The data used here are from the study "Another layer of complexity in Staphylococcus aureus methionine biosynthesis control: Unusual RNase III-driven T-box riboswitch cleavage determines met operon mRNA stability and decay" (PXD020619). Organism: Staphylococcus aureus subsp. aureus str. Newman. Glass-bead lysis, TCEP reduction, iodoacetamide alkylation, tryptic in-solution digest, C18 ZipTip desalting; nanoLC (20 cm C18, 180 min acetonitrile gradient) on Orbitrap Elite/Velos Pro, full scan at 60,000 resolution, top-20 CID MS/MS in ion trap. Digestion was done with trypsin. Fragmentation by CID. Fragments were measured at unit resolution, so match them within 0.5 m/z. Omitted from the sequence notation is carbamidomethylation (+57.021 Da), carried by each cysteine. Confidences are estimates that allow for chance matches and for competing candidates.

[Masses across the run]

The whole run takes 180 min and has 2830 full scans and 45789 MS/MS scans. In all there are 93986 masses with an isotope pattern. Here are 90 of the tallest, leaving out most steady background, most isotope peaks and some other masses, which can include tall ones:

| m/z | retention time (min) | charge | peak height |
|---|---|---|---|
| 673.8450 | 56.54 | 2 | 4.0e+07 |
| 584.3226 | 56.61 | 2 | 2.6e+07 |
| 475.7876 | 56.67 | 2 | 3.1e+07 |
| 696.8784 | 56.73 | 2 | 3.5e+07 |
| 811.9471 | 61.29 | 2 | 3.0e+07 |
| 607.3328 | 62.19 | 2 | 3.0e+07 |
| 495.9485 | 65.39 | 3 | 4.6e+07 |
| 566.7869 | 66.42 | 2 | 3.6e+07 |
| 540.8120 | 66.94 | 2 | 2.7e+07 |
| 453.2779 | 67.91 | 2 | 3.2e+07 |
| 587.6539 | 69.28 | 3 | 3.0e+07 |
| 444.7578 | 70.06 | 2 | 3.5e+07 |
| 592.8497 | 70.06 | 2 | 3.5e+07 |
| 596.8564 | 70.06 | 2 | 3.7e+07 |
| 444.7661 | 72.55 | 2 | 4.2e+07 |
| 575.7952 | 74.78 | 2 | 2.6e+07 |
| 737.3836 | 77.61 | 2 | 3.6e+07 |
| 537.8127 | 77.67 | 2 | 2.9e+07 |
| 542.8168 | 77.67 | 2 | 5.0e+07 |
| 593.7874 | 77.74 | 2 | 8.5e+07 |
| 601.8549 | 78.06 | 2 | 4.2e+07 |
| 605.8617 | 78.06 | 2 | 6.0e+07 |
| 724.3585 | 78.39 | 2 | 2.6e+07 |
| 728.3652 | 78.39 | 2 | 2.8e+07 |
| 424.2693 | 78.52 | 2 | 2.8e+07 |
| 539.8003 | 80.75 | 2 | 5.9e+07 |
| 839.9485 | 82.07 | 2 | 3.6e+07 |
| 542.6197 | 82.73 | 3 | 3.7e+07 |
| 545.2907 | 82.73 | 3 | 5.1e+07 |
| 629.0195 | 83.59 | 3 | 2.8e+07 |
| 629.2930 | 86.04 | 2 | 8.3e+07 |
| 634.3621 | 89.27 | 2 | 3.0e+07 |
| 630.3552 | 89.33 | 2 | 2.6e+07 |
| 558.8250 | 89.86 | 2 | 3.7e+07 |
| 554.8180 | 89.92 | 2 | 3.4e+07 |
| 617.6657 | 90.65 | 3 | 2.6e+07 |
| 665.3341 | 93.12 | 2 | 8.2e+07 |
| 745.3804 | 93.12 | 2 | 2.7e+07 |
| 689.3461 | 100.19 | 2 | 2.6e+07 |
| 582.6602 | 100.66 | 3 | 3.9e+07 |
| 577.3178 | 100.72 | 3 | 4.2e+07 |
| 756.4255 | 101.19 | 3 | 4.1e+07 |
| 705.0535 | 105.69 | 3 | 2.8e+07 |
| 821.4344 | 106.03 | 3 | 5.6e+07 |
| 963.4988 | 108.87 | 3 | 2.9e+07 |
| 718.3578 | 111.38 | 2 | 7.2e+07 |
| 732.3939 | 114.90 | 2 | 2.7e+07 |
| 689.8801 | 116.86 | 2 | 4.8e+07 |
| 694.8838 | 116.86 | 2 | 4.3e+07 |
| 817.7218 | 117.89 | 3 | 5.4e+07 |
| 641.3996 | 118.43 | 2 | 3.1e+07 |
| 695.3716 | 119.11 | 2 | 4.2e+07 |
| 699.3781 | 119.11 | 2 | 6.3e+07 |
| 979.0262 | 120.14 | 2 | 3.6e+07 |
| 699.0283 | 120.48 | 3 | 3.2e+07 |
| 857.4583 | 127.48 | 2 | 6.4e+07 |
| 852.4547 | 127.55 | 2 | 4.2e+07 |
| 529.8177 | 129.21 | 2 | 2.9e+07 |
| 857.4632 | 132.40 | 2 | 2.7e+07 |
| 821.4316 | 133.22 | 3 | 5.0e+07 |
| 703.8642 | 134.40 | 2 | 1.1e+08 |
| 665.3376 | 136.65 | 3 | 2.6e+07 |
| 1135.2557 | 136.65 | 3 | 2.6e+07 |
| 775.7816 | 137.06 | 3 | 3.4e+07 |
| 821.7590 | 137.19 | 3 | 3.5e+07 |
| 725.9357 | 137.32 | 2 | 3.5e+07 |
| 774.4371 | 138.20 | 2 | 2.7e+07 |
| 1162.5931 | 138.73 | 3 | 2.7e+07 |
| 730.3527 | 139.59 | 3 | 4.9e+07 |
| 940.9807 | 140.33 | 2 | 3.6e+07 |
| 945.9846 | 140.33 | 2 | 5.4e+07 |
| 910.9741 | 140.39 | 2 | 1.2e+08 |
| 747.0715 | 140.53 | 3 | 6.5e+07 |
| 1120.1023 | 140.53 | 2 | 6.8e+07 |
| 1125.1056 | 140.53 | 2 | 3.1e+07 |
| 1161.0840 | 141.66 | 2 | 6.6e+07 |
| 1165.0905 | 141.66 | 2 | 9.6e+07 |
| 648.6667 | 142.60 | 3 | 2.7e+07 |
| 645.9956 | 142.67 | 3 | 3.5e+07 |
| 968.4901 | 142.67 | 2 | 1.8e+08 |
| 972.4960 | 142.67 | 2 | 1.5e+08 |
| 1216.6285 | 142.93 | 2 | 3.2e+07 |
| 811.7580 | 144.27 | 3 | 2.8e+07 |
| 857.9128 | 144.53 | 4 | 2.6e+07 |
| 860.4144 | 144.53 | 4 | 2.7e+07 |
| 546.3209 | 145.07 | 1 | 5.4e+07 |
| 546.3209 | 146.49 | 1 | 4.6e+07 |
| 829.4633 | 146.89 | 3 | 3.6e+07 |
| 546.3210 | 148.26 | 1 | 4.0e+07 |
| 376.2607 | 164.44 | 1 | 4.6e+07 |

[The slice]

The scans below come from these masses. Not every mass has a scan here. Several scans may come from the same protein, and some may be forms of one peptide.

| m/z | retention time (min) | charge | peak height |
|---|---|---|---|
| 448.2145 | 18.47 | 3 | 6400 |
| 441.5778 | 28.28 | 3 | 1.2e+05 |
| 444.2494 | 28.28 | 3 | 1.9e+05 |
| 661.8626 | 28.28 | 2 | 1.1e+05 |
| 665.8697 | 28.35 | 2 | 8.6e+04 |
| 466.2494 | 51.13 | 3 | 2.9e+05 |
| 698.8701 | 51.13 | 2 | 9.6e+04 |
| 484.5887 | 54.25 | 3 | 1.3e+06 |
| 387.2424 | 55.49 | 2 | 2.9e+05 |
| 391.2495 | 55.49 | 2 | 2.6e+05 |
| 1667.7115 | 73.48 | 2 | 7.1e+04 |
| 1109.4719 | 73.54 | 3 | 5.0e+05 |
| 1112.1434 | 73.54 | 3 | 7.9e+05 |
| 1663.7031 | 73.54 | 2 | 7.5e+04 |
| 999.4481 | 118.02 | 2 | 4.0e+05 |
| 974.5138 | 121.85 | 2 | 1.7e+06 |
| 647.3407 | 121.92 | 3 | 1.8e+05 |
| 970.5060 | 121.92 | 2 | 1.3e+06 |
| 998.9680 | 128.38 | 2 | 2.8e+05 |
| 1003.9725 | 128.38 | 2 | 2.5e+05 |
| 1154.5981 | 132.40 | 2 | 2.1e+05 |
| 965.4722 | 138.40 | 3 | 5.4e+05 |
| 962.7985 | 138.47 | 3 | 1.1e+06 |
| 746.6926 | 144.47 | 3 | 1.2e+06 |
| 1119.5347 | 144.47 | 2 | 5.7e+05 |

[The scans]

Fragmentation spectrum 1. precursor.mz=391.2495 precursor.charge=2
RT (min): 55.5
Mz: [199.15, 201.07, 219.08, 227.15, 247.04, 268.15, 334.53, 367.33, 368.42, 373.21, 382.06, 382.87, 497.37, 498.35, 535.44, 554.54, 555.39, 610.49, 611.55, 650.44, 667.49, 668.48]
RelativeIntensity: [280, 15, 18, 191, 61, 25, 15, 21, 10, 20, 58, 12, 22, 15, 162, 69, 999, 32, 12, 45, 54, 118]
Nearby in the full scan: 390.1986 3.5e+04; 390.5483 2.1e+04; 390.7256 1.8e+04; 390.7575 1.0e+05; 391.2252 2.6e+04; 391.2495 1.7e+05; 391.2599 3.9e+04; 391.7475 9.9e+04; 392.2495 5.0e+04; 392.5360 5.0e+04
Putative peptide: LLGELTK(+8.01), 98%
Protein: Uncharacterized protein (NWMN_0993, A0A0H3K7G2)
Identified fragments:
a2: 199.15
b2: 227.15
y5: 555.39
y6-H2O: 650.44
y6: 668.48

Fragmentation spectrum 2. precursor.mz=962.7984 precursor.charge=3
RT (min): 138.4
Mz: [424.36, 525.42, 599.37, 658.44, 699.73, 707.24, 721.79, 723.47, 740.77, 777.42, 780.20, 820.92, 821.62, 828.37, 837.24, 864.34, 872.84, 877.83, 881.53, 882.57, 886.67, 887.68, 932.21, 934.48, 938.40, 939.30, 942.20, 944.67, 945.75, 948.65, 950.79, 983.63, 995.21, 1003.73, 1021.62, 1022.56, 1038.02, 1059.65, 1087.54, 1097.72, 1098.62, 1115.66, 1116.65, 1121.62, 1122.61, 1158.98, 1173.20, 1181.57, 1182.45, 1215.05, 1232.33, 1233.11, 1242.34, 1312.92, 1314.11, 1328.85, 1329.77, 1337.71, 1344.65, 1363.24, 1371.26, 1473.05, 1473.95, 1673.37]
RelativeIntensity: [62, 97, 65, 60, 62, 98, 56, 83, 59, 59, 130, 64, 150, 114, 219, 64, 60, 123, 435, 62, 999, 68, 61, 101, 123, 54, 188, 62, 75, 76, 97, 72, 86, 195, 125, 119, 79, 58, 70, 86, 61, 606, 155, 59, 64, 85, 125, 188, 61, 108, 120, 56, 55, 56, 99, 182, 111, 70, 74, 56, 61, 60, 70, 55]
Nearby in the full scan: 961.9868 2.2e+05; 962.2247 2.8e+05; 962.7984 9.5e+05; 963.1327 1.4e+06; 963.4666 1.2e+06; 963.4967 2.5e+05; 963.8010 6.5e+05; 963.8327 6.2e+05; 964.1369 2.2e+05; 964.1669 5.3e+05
Putative peptide: LIEDAINHDGFSFVNVFSPCVTYNK, 99%
Protein: Pyruvate ferredoxin oxidoreductase, beta subunit (porB, A0A0H3KCH0)
Identified fragments:
y3: 424.36
y4: 525.42
b14++: 780.20
b15-H2O++ or b15-NH3++: 828.37
b15++: 837.24
b16-H2O++: 877.83
y7: 881.53
y7 iso1: 882.57
b16++: 886.67
b18++: 1003.73
b9: 1021.62
y18++: 1059.65
y9-H2O: 1097.72
y9: 1115.66
b21++: 1181.57
b22++: 1232.33
b23++: 1314.11
y11: 1328.85
y11 iso1: 1329.77

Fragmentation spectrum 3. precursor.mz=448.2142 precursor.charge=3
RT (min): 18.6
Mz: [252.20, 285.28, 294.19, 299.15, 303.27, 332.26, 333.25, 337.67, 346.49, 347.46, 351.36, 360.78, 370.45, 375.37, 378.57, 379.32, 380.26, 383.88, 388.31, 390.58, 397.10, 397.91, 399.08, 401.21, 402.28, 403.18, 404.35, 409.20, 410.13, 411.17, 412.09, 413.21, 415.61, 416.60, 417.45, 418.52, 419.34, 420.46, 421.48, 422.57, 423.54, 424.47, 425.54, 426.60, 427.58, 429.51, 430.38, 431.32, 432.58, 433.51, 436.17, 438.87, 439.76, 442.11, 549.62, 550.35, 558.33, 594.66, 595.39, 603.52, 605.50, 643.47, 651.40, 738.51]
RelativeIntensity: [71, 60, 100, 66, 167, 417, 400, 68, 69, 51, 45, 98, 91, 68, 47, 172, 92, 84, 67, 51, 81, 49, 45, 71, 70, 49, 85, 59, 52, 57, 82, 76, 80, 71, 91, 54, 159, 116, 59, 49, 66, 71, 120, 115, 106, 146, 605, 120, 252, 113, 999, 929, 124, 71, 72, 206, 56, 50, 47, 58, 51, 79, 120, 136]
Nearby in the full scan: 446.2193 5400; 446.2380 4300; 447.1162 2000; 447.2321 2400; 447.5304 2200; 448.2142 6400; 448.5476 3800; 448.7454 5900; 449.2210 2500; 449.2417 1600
Putative peptide: HK(+8.01)DTDSTMYTK(+8.01), 99%
Protein: Uncharacterized protein (NWMN_0993, A0A0H3K7G2)
Identified fragments:
b5++: 303.27
y3: 419.34
y4: 550.35
y10++: 603.52
y5: 651.40
y6: 738.51

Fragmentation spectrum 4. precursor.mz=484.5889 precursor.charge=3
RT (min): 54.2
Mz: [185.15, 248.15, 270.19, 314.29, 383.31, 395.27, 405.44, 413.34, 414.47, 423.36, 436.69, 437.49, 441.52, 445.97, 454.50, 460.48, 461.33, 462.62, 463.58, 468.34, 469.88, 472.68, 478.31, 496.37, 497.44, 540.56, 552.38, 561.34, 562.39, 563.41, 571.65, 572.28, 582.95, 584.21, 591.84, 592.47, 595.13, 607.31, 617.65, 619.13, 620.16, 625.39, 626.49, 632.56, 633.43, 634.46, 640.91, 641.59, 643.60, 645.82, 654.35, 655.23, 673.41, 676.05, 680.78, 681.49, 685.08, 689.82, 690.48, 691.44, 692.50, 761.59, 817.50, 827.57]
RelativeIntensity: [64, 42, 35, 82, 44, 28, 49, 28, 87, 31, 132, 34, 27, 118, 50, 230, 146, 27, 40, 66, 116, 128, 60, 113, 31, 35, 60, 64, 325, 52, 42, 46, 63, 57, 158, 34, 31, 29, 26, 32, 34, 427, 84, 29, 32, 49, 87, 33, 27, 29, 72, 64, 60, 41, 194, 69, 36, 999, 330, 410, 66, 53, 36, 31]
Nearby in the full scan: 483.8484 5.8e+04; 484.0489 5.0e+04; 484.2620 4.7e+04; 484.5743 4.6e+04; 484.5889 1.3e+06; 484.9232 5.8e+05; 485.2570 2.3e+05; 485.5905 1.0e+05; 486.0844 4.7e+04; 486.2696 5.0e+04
Putative peptide: unknown

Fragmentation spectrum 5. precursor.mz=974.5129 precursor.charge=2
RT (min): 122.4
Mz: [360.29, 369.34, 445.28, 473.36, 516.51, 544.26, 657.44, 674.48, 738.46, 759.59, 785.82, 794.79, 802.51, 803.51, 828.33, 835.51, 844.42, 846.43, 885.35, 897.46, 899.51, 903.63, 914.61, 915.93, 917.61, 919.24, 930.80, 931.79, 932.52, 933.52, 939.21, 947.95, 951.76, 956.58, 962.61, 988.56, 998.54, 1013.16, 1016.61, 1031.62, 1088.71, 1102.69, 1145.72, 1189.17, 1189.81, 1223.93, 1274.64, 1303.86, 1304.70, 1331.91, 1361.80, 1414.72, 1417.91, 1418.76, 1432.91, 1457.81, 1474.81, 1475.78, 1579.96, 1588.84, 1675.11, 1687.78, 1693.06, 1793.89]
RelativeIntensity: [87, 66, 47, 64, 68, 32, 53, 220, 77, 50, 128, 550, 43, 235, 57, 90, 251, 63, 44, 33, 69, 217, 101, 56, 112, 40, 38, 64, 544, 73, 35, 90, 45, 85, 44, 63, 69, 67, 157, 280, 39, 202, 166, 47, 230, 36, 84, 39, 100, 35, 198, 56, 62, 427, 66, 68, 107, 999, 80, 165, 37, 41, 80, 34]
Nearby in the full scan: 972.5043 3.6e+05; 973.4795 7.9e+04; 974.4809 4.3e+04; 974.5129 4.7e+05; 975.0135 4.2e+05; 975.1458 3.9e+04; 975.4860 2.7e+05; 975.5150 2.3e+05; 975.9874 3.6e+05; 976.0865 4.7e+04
Putative peptide: LFVIGGGDSAVEEGTFLTK(+8.01), 99%
Protein: Thioredoxin reductase (trxB, P66010)
Identified fragments:
b3: 360.29
y3: 369.34
b4: 473.36
y6-NH3: 657.44
y6: 674.48
y15++: 738.46
b8: 759.59
y16++: 794.79
y7: 803.51
y17-H2O++: 835.51
y17++: 844.42
b9: 846.43
b10-H2O: 899.51
y8-H2O: 914.61
b10: 917.61
y8: 932.52
y8 iso1: 933.52
a11: 988.56
b11-H2O: 998.54
b11: 1016.61
y9: 1031.62
y10: 1102.69
b12: 1145.72
y11: 1189.81
b13: 1274.64
y12: 1304.70
b14: 1331.91
y13: 1361.80
b15-H2O: 1414.72
y14: 1418.76
b15: 1432.91
y15-H2O: 1457.81
y15: 1475.78
b16: 1579.96
y16: 1588.84
b17: 1693.06
b18: 1793.89

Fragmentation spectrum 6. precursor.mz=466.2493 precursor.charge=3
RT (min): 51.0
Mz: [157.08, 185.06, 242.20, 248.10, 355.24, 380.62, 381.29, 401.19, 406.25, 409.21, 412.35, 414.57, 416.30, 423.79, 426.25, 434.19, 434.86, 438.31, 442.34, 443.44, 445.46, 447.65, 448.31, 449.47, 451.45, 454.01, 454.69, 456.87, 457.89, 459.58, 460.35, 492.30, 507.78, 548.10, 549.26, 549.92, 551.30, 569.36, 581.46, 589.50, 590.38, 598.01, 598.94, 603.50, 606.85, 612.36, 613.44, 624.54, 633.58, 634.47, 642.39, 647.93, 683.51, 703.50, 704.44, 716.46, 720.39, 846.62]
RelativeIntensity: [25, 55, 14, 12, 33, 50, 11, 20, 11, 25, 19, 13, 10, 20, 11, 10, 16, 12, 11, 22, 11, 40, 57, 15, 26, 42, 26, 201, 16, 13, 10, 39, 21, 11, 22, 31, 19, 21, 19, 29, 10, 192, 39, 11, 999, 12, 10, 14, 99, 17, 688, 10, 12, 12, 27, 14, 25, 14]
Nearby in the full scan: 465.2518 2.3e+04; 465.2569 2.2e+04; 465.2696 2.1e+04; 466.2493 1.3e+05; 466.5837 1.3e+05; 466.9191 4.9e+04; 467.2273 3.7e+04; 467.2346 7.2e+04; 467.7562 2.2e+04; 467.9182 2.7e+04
Putative peptide: LANDHYNTLISK(+8.01), 99%
Protein: Uncharacterized protein (NWMN_0993, A0A0H3K7G2)
Identified fragments:
a2: 157.08
b2: 185.06
y3: 355.24
y8++: 492.30
y9++: 549.92
y5: 569.36
y10-H2O++: 598.01
y10++: 606.85
y11-H2O++: 633.58
y11++: 642.39

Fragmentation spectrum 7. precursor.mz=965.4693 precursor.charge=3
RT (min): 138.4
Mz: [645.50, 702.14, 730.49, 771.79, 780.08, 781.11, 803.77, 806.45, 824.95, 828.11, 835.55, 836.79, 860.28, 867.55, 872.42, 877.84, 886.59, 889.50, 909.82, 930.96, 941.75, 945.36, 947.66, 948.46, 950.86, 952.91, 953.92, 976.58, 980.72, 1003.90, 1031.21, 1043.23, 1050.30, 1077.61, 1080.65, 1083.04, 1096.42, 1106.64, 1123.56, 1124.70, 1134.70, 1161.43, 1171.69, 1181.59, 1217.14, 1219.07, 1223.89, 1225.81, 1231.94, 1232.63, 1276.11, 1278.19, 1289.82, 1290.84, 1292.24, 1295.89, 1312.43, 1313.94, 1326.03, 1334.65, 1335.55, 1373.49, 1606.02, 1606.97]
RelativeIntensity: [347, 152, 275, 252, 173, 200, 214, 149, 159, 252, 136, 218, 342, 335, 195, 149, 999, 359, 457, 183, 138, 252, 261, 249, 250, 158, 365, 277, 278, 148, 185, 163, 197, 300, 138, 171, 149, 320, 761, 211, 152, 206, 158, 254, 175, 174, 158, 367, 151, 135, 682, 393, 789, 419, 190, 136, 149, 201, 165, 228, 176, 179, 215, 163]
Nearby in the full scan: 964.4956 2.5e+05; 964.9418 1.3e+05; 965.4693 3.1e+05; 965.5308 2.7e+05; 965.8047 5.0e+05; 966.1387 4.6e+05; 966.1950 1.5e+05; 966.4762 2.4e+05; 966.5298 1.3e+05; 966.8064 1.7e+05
Compared with scan 2, the neutral mass is about 8.01 Da heavier. Recurring here: that scan's b14++, b16++, b18++, b21++ and b23++. Shifted by that mass: scan 2's y7 to 889.50, y9 to 1123.56.
Putative peptide: LIEDAINHDGFSFVNVFSPCVTYNK(+8.01), 99%
Protein: Pyruvate ferredoxin oxidoreductase, beta subunit (porB, A0A0H3KCH0)
Identified fragments:
b13++: 730.49
b14++: 780.08
b15-H2O++: 828.11
y14++: 835.55
y7-NH3: 872.42
b16++: 886.59
y7: 889.50
y8: 976.58
b18++: 1003.90
b19-H2O++: 1043.23
y9: 1123.56
y9 iso1: 1124.70
b21++: 1181.59
b11: 1225.81
b23++: 1313.94
y23++: 1334.65

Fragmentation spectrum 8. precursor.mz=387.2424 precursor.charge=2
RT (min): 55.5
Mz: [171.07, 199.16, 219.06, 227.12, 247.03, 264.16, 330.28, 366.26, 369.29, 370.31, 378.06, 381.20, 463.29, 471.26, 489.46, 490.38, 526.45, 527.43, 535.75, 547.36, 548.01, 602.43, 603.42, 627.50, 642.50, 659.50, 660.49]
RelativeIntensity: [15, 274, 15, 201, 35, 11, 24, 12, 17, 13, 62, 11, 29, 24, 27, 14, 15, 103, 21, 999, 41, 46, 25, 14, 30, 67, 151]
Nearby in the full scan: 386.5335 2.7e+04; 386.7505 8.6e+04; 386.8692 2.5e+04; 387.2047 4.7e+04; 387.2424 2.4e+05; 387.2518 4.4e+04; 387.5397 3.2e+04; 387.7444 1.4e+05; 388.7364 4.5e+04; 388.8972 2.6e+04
Against scan 1, this peptide measures about 8.01 Da lighter. Shared peaks include scan 1's b2. Shifted by that mass: that scan's y5 to 547.36, y6 to 660.49.
Putative peptide: LLGELTK, 90%; else LIEAVTK, 10%
Protein: Uncharacterized protein (NWMN_0993, A0A0H3K7G2)
Identified fragments (top candidate):
a2: 199.16
b2: 227.12
y5: 547.36
b6: 627.50
y6-H2O: 642.50
y6: 660.49

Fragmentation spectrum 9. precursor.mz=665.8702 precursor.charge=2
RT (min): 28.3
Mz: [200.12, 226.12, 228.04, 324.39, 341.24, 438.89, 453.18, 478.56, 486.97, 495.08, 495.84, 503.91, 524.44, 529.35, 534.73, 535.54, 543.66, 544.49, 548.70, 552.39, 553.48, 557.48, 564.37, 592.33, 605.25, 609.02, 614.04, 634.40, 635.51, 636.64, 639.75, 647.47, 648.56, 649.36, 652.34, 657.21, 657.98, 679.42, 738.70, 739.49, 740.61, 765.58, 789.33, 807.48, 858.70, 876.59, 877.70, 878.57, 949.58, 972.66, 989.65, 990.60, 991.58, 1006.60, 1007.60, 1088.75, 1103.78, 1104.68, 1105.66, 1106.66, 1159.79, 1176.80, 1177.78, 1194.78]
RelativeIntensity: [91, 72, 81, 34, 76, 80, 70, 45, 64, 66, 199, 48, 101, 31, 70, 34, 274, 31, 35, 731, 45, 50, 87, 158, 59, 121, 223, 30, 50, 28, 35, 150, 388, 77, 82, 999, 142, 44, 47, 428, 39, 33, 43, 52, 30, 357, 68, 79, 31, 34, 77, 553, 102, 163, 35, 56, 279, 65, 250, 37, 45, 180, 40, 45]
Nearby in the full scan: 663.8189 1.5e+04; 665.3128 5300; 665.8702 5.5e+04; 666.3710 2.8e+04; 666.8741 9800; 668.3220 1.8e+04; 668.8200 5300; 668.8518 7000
Putative peptide: NIINHSQAGAVAK(+8.01), 99%
Protein: Uncharacterized protein (NWMN_0993, A0A0H3K7G2)
Identified fragments:
a2: 200.12
y2: 226.12
b2: 228.04
b3-NH3: 324.39
b3: 341.24
y9++: 438.89
y10++: 495.84
y6: 524.44
y11++: 552.39
a5: 564.37
b5: 592.33
y12++: 609.02
y7-NH3: 635.51
y7: 652.34
parent-H2O++: 657.21
b6: 679.42
y8: 739.49
y8 iso1: 740.61
b7: 807.48
y9: 876.59
y9 iso1: 877.70
b8: 878.57
y10-H2O: 972.66
b10-NH3: 989.65
y10: 990.60
y10 iso1: 991.58
b10: 1006.60
b10 iso1: 1007.60
y11: 1103.78
y11 iso1: 1104.68
b11: 1105.66
b11 iso1: 1106.66
b12: 1176.80
b12 iso1: 1177.78

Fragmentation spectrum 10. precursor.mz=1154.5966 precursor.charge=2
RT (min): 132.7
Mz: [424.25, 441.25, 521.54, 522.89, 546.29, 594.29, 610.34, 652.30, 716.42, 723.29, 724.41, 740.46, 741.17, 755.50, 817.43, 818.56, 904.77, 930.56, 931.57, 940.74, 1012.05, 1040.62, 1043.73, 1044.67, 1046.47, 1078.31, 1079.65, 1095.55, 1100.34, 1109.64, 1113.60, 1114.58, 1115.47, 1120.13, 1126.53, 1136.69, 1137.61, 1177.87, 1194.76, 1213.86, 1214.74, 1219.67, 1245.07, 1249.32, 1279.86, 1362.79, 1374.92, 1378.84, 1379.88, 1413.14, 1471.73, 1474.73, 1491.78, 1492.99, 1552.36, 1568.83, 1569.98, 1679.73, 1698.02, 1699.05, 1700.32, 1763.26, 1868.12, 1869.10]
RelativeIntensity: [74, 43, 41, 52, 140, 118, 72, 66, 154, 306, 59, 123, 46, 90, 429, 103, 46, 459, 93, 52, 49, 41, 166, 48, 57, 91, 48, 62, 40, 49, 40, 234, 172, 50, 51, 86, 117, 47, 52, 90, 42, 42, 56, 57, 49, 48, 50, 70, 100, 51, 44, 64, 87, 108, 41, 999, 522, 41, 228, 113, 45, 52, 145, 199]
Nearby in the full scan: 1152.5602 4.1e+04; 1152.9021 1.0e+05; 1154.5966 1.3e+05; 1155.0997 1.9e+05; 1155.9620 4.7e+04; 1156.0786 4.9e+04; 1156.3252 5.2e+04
Putative peptide: AAANIGLEPEEVAIITGIGCSGR(+10.01), 99%
Protein: Pyruvate ferredoxin oxidoreductase, beta subunit (porB, A0A0H3KCH0)
Identified fragments:
b5-NH3: 424.25
b5: 441.25
y5: 546.29
b7-NH3: 594.29
y7: 716.42
b8-NH3: 723.29
b8-NH3 iso1: 724.41
b8: 740.46
y8: 817.43
y8 iso1: 818.56
y9: 930.56
y9 iso1: 931.57
y10: 1043.73
y10 iso1: 1044.67
b11: 1095.55
y11: 1114.58
y11 iso1: 1115.47
b12: 1194.76
y12: 1213.86
y12 iso1: 1214.74
b14: 1378.84
y14: 1471.73
b15-NH3: 1474.73
b15: 1491.78
y15: 1568.83
y15 iso1: 1569.98
y16: 1698.02
y16 iso1: 1699.05
b18: 1763.26
y18: 1868.12
y18 iso1: 1869.10

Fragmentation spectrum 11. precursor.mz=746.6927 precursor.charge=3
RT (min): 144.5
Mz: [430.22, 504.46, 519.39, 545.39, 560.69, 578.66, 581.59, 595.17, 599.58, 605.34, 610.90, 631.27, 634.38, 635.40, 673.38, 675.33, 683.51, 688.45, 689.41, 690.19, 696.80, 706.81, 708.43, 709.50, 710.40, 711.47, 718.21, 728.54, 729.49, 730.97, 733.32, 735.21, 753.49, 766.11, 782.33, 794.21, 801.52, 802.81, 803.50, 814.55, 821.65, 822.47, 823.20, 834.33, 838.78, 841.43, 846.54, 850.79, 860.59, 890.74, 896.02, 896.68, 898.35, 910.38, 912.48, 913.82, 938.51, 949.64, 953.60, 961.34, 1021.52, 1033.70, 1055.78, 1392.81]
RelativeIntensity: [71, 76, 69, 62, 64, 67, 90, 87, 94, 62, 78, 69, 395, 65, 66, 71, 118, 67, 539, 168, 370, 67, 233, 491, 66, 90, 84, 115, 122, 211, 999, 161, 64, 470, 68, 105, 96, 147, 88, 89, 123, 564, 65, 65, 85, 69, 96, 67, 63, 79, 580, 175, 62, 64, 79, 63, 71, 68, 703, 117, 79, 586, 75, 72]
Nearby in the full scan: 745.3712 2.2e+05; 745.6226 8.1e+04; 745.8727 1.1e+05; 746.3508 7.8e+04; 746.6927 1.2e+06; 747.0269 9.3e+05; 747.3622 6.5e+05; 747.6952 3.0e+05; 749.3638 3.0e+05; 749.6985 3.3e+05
Putative peptide: GDCDFLLNTLKDIVDENEK, 99%
Protein: a variant or close relative of Uncharacterized protein (NWMN_0993, A0A0H3K7G2)
Identified fragments:
b4-H2O: 430.22
y4: 519.39
y9++: 545.39
b5: 595.17
y5: 634.38
y5 iso1: 635.40
y17+++: 689.41
b12++: 696.80
b6: 708.43
y12++: 709.50
y6: 733.32
b13++: 753.49
y13++: 766.11
b14-H2O++: 794.21
b14++: 802.81
b7: 821.65
y14++: 822.47
y7: 846.54
b15++: 860.59
y15++: 896.02
y16++: 953.60
y8: 961.34
y17++: 1033.70
b12: 1392.81

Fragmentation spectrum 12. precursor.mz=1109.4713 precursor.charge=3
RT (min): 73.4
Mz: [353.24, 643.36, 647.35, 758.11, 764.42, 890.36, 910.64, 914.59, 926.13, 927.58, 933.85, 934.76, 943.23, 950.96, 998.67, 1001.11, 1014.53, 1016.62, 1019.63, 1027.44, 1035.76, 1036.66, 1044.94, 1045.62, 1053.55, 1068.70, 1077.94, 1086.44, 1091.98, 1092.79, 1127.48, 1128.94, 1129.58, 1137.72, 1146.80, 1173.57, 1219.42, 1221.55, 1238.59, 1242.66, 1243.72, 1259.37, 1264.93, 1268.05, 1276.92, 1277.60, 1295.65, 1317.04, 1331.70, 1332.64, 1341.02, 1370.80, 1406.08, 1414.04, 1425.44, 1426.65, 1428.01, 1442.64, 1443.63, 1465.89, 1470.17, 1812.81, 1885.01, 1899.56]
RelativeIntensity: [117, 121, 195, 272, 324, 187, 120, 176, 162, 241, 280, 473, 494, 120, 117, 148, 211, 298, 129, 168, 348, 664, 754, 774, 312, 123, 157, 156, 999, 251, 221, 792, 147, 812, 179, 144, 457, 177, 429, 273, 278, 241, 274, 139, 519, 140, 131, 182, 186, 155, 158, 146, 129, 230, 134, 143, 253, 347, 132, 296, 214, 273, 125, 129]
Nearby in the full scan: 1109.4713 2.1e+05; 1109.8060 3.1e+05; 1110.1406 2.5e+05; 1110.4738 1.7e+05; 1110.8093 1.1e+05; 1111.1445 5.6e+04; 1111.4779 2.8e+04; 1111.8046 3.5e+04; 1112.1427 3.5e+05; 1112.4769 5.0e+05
Putative peptide: QQNEFQDYGQGFGGQQSGQNNSYNNSSNTK, 99%
Protein: Single-stranded DNA-binding protein (NWMN_0358, A0A0H3K684)
Identified fragments:
b3-H2O: 353.24
b5: 647.35
y14++: 758.11
y7: 764.42
b7: 890.36
y17++: 914.59
y8: 927.58
y18++: 943.23
y9: 1014.53
y19++: 1016.62
y20++: 1044.94
b8: 1053.55
y22++: 1137.72
y23++: 1219.42
b10-NH3: 1221.55
b10: 1238.59
y11: 1242.66
y24++: 1276.92
b11-H2O: 1277.60
b11: 1295.65
y25-H2O++: 1331.70
y25++: 1341.02
y12: 1370.80
y26++: 1414.04
b12: 1442.64
b12 iso1: 1443.63
b16: 1812.81
y18: 1885.01

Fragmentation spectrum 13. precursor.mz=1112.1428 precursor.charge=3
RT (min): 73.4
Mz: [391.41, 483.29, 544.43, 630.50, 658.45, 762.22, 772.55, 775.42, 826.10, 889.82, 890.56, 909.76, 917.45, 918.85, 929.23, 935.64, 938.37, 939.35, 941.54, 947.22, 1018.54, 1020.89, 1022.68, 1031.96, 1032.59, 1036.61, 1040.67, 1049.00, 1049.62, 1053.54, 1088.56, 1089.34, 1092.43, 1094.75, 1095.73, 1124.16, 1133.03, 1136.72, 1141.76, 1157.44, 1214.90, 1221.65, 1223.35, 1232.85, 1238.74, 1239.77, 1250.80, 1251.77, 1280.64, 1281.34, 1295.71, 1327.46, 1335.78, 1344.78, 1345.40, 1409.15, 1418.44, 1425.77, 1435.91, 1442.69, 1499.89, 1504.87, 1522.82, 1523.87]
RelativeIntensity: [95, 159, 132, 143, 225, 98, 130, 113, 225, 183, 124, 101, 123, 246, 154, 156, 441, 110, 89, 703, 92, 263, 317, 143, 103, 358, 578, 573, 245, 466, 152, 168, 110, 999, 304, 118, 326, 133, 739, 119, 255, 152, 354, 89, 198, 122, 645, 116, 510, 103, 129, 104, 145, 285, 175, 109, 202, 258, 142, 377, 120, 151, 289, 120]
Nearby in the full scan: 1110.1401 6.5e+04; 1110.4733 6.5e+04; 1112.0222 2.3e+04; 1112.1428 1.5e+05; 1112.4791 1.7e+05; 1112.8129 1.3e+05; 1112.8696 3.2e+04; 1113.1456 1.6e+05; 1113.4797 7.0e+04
Compared with scan 12, the neutral mass is about 8.01 Da heavier. Shared peaks include that scan's b8, b10, b11 and b12. Shifted by that mass, divided by the ion's charge: scan 12's y7 to 772.55, y8 to 935.64, y9 to 1022.68, y11 to 1250.80, y17++ to 918.85.
Putative peptide: QQNEFQDYGQGFGGQQSGQNNSYNNSSNTK(+8.01), 99%
Protein: Single-stranded DNA-binding protein (NWMN_0358, A0A0H3K684)
Identified fragments:
b4-NH3: 483.29
y5: 544.43
y6: 658.45
y7: 772.55
b6: 775.42
y15++: 826.10
y17++: 918.85
y8: 935.64
b17-H2O++: 941.54
y18++: 947.22
y19++: 1020.89
y9: 1022.68
y20++: 1049.00
b8: 1053.54
y10: 1136.72
y22++: 1141.76
b21++: 1157.44
b10-NH3: 1221.65
y23++: 1223.35
b10: 1238.74
b10 iso1: 1239.77
y11: 1250.80
y11 iso1: 1251.77
y24++: 1280.64
b11: 1295.71
y25-H2O++: 1335.78
y25++: 1344.78
y26++: 1418.44
b12-NH3: 1425.77
b12: 1442.69
y14: 1522.82
y14 iso1: 1523.87

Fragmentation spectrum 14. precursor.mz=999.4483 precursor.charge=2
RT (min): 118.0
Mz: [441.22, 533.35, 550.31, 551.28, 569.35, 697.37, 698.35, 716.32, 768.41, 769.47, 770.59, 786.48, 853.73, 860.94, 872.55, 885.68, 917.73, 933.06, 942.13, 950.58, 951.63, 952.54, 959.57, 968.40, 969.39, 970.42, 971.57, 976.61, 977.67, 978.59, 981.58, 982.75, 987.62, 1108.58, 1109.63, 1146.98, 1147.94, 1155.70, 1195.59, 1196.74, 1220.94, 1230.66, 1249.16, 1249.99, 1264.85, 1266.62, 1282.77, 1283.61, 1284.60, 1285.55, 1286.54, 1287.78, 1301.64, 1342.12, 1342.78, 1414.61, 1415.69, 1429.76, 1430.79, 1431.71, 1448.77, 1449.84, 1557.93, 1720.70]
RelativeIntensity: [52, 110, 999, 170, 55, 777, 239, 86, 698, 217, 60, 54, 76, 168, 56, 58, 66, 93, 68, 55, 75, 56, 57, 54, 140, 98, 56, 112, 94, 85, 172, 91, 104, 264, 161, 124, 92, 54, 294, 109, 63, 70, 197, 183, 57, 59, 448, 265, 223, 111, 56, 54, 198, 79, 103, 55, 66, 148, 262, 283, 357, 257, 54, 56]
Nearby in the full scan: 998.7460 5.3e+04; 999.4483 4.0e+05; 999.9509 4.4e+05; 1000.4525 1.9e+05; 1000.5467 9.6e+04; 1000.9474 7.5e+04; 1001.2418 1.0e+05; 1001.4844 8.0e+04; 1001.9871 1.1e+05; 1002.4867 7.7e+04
Putative peptide: YNYQFSSNPEAFPFMR, 99%
Protein: a variant or close relative of Uncharacterized protein (NWMN_0993, A0A0H3K7G2)
Identified fragments:
b3: 441.22
y4-NH3: 533.35
y4: 550.31
b4: 569.35
y5: 697.37
b5: 716.32
y6: 768.41
y6 iso1: 769.47
b6-NH3: 786.48
y14++: 860.94
b7-H2O: 872.55
y9: 1108.58
y9 iso1: 1109.63
y10: 1195.59
y10 iso1: 1196.74
b10: 1230.66
y11: 1282.77
b11: 1301.64
y12: 1429.76
b12-NH3: 1431.71
b12: 1448.77
b12 iso1: 1449.84
y14: 1720.70

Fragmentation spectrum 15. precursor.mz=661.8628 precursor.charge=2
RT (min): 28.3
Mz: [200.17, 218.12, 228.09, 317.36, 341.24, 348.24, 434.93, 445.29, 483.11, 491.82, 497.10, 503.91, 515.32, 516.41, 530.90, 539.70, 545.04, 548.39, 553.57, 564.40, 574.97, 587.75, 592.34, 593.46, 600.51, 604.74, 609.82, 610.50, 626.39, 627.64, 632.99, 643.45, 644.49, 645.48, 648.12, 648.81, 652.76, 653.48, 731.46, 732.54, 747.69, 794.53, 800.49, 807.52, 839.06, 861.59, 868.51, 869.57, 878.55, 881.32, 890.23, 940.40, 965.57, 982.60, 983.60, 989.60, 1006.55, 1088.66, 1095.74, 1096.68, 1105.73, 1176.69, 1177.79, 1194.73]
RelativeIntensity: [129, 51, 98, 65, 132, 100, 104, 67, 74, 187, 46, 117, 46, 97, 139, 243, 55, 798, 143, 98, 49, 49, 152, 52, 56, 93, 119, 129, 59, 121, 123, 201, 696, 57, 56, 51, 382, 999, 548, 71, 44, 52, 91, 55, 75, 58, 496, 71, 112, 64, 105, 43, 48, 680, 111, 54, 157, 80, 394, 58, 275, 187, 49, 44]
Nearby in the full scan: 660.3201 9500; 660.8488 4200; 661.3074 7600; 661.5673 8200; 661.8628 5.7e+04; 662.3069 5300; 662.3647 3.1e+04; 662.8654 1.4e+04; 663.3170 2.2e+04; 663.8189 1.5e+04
Against scan 9, the neutral mass is about 8.01 Da lighter. Shared peaks include scan 9's b2, b3, b5, b7, b8, b10, b11 and b12. Shifted by that mass: scan 9's y2 to 218.12, y6 to 516.41, y7 to 644.49, y8 to 731.46, y9 to 868.51.
Putative peptide: NIINHSQAGAVAK, 99%
Protein: Uncharacterized protein (NWMN_0993, A0A0H3K7G2)
Identified fragments:
a2 or y2-H2O: 200.17
y2: 218.12
b2: 228.09
y3: 317.36
b3: 341.24
y9++: 434.93
y5: 445.29
y10++: 491.82
b10++: 503.91
y6: 516.41
y11++: 548.39
b11++: 553.57
a5: 564.40
b5: 592.34
b5 iso1: 593.46
y7-H2O: 626.39
y7: 644.49
y7 iso1: 645.48
parent-H2O++: 652.76
y8: 731.46
y8 iso1: 732.54
b7: 807.52
b8-NH3: 861.59
y9: 868.51
y9 iso1: 869.57
b8: 878.55
y10-NH3: 965.57
y10: 982.60
y10 iso1: 983.60
b10-NH3: 989.60
b10: 1006.55
b11-NH3: 1088.66
y11: 1095.74
y11 iso1: 1096.68
b11: 1105.73
b12: 1176.69
b12 iso1: 1177.79

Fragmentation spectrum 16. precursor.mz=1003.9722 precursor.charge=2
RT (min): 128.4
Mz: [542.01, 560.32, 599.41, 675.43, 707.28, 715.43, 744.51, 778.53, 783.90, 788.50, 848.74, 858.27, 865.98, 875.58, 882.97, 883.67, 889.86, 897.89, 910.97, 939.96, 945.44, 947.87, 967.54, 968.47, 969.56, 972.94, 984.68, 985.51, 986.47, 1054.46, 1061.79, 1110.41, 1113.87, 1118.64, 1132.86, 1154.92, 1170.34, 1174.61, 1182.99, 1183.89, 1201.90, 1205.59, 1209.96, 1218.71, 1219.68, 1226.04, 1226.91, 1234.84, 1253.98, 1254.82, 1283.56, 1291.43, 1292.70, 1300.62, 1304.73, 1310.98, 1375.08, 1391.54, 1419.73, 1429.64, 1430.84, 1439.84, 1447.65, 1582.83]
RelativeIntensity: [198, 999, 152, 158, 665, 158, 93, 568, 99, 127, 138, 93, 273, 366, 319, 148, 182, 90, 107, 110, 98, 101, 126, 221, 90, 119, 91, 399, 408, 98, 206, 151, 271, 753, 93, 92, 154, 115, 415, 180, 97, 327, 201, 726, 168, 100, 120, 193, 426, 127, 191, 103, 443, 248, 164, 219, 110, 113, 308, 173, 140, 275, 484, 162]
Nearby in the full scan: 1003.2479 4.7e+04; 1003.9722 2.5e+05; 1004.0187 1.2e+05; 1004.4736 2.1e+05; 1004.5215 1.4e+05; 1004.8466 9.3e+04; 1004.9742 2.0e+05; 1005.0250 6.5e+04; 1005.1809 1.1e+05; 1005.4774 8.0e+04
Putative peptide: YIYQFSSNPEAFPFMR(+10.01), 99%
Protein: Uncharacterized protein (NWMN_0993, A0A0H3K7G2)
Identified fragments:
y4: 560.32
y5: 707.28
b5: 715.43
y6: 778.53
y14++: 865.98
b8-H2O: 985.51
b8-NH3 or y8-H2O: 986.47
y9: 1118.64
y10: 1205.59
b11-NH3: 1283.56
y11: 1292.70
b11: 1300.62
b12-H2O: 1429.64
y12: 1439.84
b12: 1447.65

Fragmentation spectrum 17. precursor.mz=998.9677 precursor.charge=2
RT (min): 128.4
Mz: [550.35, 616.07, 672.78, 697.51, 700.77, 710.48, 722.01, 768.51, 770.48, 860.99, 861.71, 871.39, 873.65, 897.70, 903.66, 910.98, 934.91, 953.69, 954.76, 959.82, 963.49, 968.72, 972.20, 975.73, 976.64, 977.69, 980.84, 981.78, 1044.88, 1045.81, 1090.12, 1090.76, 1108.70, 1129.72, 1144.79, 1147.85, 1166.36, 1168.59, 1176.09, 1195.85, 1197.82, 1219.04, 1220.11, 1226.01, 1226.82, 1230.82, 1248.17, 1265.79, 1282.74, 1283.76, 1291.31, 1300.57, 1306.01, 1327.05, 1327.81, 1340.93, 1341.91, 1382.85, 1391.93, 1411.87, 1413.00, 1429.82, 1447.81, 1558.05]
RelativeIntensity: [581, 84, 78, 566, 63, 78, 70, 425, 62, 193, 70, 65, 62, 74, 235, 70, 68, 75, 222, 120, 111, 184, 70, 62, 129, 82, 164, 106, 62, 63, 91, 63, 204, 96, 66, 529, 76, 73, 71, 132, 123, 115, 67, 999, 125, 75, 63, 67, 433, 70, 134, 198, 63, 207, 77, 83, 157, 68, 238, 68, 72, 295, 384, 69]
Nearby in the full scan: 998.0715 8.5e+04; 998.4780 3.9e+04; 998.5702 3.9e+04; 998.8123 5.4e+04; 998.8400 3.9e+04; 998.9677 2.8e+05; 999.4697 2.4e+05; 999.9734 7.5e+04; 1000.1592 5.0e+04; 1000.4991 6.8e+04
Against scan 16, the neutral mass is about 10.01 Da lighter. Recurring here: that scan's b12. Shifted by that mass: scan 16's y4 to 550.35, y5 to 697.51, y6 to 768.51, y9 to 1108.70, y10 to 1195.85.
Putative peptide: YIYQFSSNPEAFPFMR, 99%
Protein: Uncharacterized protein (NWMN_0993, A0A0H3K7G2)
Identified fragments:
y4: 550.35
y5: 697.51
y6: 768.51
y14++: 860.99
b7-H2O: 871.39
y7: 897.70
y8-H2O: 976.64
y8-H2O iso1: 977.69
y9-H2O: 1090.76
y9: 1108.70
y10: 1195.85
y11-NH3: 1265.79
y11: 1282.74
y12-H2O: 1411.87
y12-H2O iso1: 1413.00
y12: 1429.82
b12: 1447.81

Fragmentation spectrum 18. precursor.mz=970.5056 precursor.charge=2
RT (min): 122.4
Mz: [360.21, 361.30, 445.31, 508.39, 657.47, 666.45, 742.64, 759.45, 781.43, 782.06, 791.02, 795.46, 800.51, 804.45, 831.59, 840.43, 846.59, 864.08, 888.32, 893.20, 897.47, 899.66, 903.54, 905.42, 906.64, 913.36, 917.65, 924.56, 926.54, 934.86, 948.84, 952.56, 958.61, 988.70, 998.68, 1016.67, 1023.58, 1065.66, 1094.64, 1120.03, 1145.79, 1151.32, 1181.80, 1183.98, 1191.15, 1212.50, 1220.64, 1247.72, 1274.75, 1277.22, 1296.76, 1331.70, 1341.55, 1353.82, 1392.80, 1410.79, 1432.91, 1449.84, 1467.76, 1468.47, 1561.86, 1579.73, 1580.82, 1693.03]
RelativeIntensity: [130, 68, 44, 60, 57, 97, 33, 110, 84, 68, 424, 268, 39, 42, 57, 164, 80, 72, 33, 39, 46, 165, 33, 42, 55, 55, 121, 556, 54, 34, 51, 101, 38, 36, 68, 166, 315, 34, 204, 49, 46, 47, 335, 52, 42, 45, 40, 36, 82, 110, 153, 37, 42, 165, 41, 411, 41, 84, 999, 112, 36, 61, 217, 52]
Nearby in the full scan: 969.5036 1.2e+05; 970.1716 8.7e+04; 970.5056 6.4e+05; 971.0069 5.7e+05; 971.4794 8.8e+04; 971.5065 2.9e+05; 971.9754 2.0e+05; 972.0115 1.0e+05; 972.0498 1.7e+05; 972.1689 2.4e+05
Against scan 5, this peptide measures about 8.01 Da lighter. The peaks in common include that scan's b10, b11, b12, b13, b14, b15, b16 and b17. Shifted by that mass: scan 5's y3 to 361.30, y6 to 666.45, y7 to 795.46, y8 to 924.56, y9 to 1023.58.
Putative peptide: LFVIGGGDSAVEEGTFLTK, 99%
Protein: Thioredoxin reductase (trxB, P66010)
Identified fragments:
b3: 360.21
y3: 361.30
a4: 445.31
y4: 508.39
y6: 666.45
b8: 759.45
y16++: 791.02
y7: 795.46
y17++: 840.43
b9: 846.59
b10-H2O: 899.66
y8-H2O: 906.64
b10: 917.65
y8: 924.56
a11: 988.70
b11-H2O: 998.68
b11: 1016.67
y9: 1023.58
y10: 1094.64
b12: 1145.79
y11: 1181.80
b13: 1274.75
y12: 1296.76
b14: 1331.70
y13: 1353.82
y14-H2O: 1392.80
y14: 1410.79
b15: 1432.91
y15-H2O: 1449.84
y15: 1467.76
b16-H2O: 1561.86
b16: 1579.73
y16: 1580.82
b17: 1693.03

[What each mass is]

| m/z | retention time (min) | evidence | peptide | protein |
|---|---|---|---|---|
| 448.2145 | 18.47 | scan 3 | HK(+8.01)DTDSTMYTK(+8.01) | Uncharacterized protein (A0A0H3K7G2) |
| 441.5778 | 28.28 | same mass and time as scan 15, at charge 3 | NIINHSQAGAVAK | Uncharacterized protein (A0A0H3K7G2) |
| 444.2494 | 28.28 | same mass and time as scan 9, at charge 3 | NIINHSQAGAVAK(+8.01) | Uncharacterized protein (A0A0H3K7G2) |
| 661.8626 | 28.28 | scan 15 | NIINHSQAGAVAK | Uncharacterized protein (A0A0H3K7G2) |
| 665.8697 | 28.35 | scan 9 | NIINHSQAGAVAK(+8.01) | Uncharacterized protein (A0A0H3K7G2) |
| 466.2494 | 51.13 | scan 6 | LANDHYNTLISK(+8.01) | Uncharacterized protein (A0A0H3K7G2) |
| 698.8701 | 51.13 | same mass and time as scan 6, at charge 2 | LANDHYNTLISK(+8.01) | Uncharacterized protein (A0A0H3K7G2) |
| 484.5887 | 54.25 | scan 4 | not assigned | - |
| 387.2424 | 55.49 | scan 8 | LLGELTK | Uncharacterized protein (A0A0H3K7G2) |
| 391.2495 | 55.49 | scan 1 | LLGELTK(+8.01) | Uncharacterized protein (A0A0H3K7G2) |
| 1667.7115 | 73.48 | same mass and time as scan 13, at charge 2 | QQNEFQDYGQGFGGQQSGQNNSYNNSSNTK(+8.01) | Single-stranded DNA-binding protein (A0A0H3K684) |
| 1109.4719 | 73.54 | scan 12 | QQNEFQDYGQGFGGQQSGQNNSYNNSSNTK | Single-stranded DNA-binding protein (A0A0H3K684) |
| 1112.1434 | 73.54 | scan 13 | QQNEFQDYGQGFGGQQSGQNNSYNNSSNTK(+8.01) | Single-stranded DNA-binding protein (A0A0H3K684) |
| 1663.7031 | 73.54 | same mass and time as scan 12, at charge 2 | QQNEFQDYGQGFGGQQSGQNNSYNNSSNTK | Single-stranded DNA-binding protein (A0A0H3K684) |
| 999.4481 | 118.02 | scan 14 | YNYQFSSNPEAFPFMR | a variant or close relative of Uncharacterized protein (A0A0H3K7G2) |
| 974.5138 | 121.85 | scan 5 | LFVIGGGDSAVEEGTFLTK(+8.01) | trxB |
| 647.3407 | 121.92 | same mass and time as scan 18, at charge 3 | LFVIGGGDSAVEEGTFLTK | trxB |
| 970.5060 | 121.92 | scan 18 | LFVIGGGDSAVEEGTFLTK | trxB |
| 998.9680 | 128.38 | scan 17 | YIYQFSSNPEAFPFMR | Uncharacterized protein (A0A0H3K7G2) |
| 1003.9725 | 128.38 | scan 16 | YIYQFSSNPEAFPFMR(+10.01) | Uncharacterized protein (A0A0H3K7G2) |
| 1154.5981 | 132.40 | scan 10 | AAANIGLEPEEVAIITGIGCSGR(+10.01) | porB |
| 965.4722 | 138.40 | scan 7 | LIEDAINHDGFSFVNVFSPCVTYNK(+8.01) | porB |
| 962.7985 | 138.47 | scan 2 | LIEDAINHDGFSFVNVFSPCVTYNK | porB |
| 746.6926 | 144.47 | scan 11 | GDCDFLLNTLKDIVDENEK | a variant or close relative of Uncharacterized protein (A0A0H3K7G2) |
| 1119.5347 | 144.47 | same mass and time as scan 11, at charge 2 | GDCDFLLNTLKDIVDENEK | a variant or close relative of Uncharacterized protein (A0A0H3K7G2) |

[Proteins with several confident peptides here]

- Scans 1, 3, 6, 8, 9, 11, 14, 15, 16 and 17: 7 peptides of Uncharacterized protein (NWMN_0993, A0A0H3K7G2) or of its close relatives.
- Scans 2, 7 and 10: 2 peptides of Pyruvate ferredoxin oxidoreductase, beta subunit (porB, A0A0H3KCH0). These scans cover residues 31-53 and 180-204 of its 288 residues.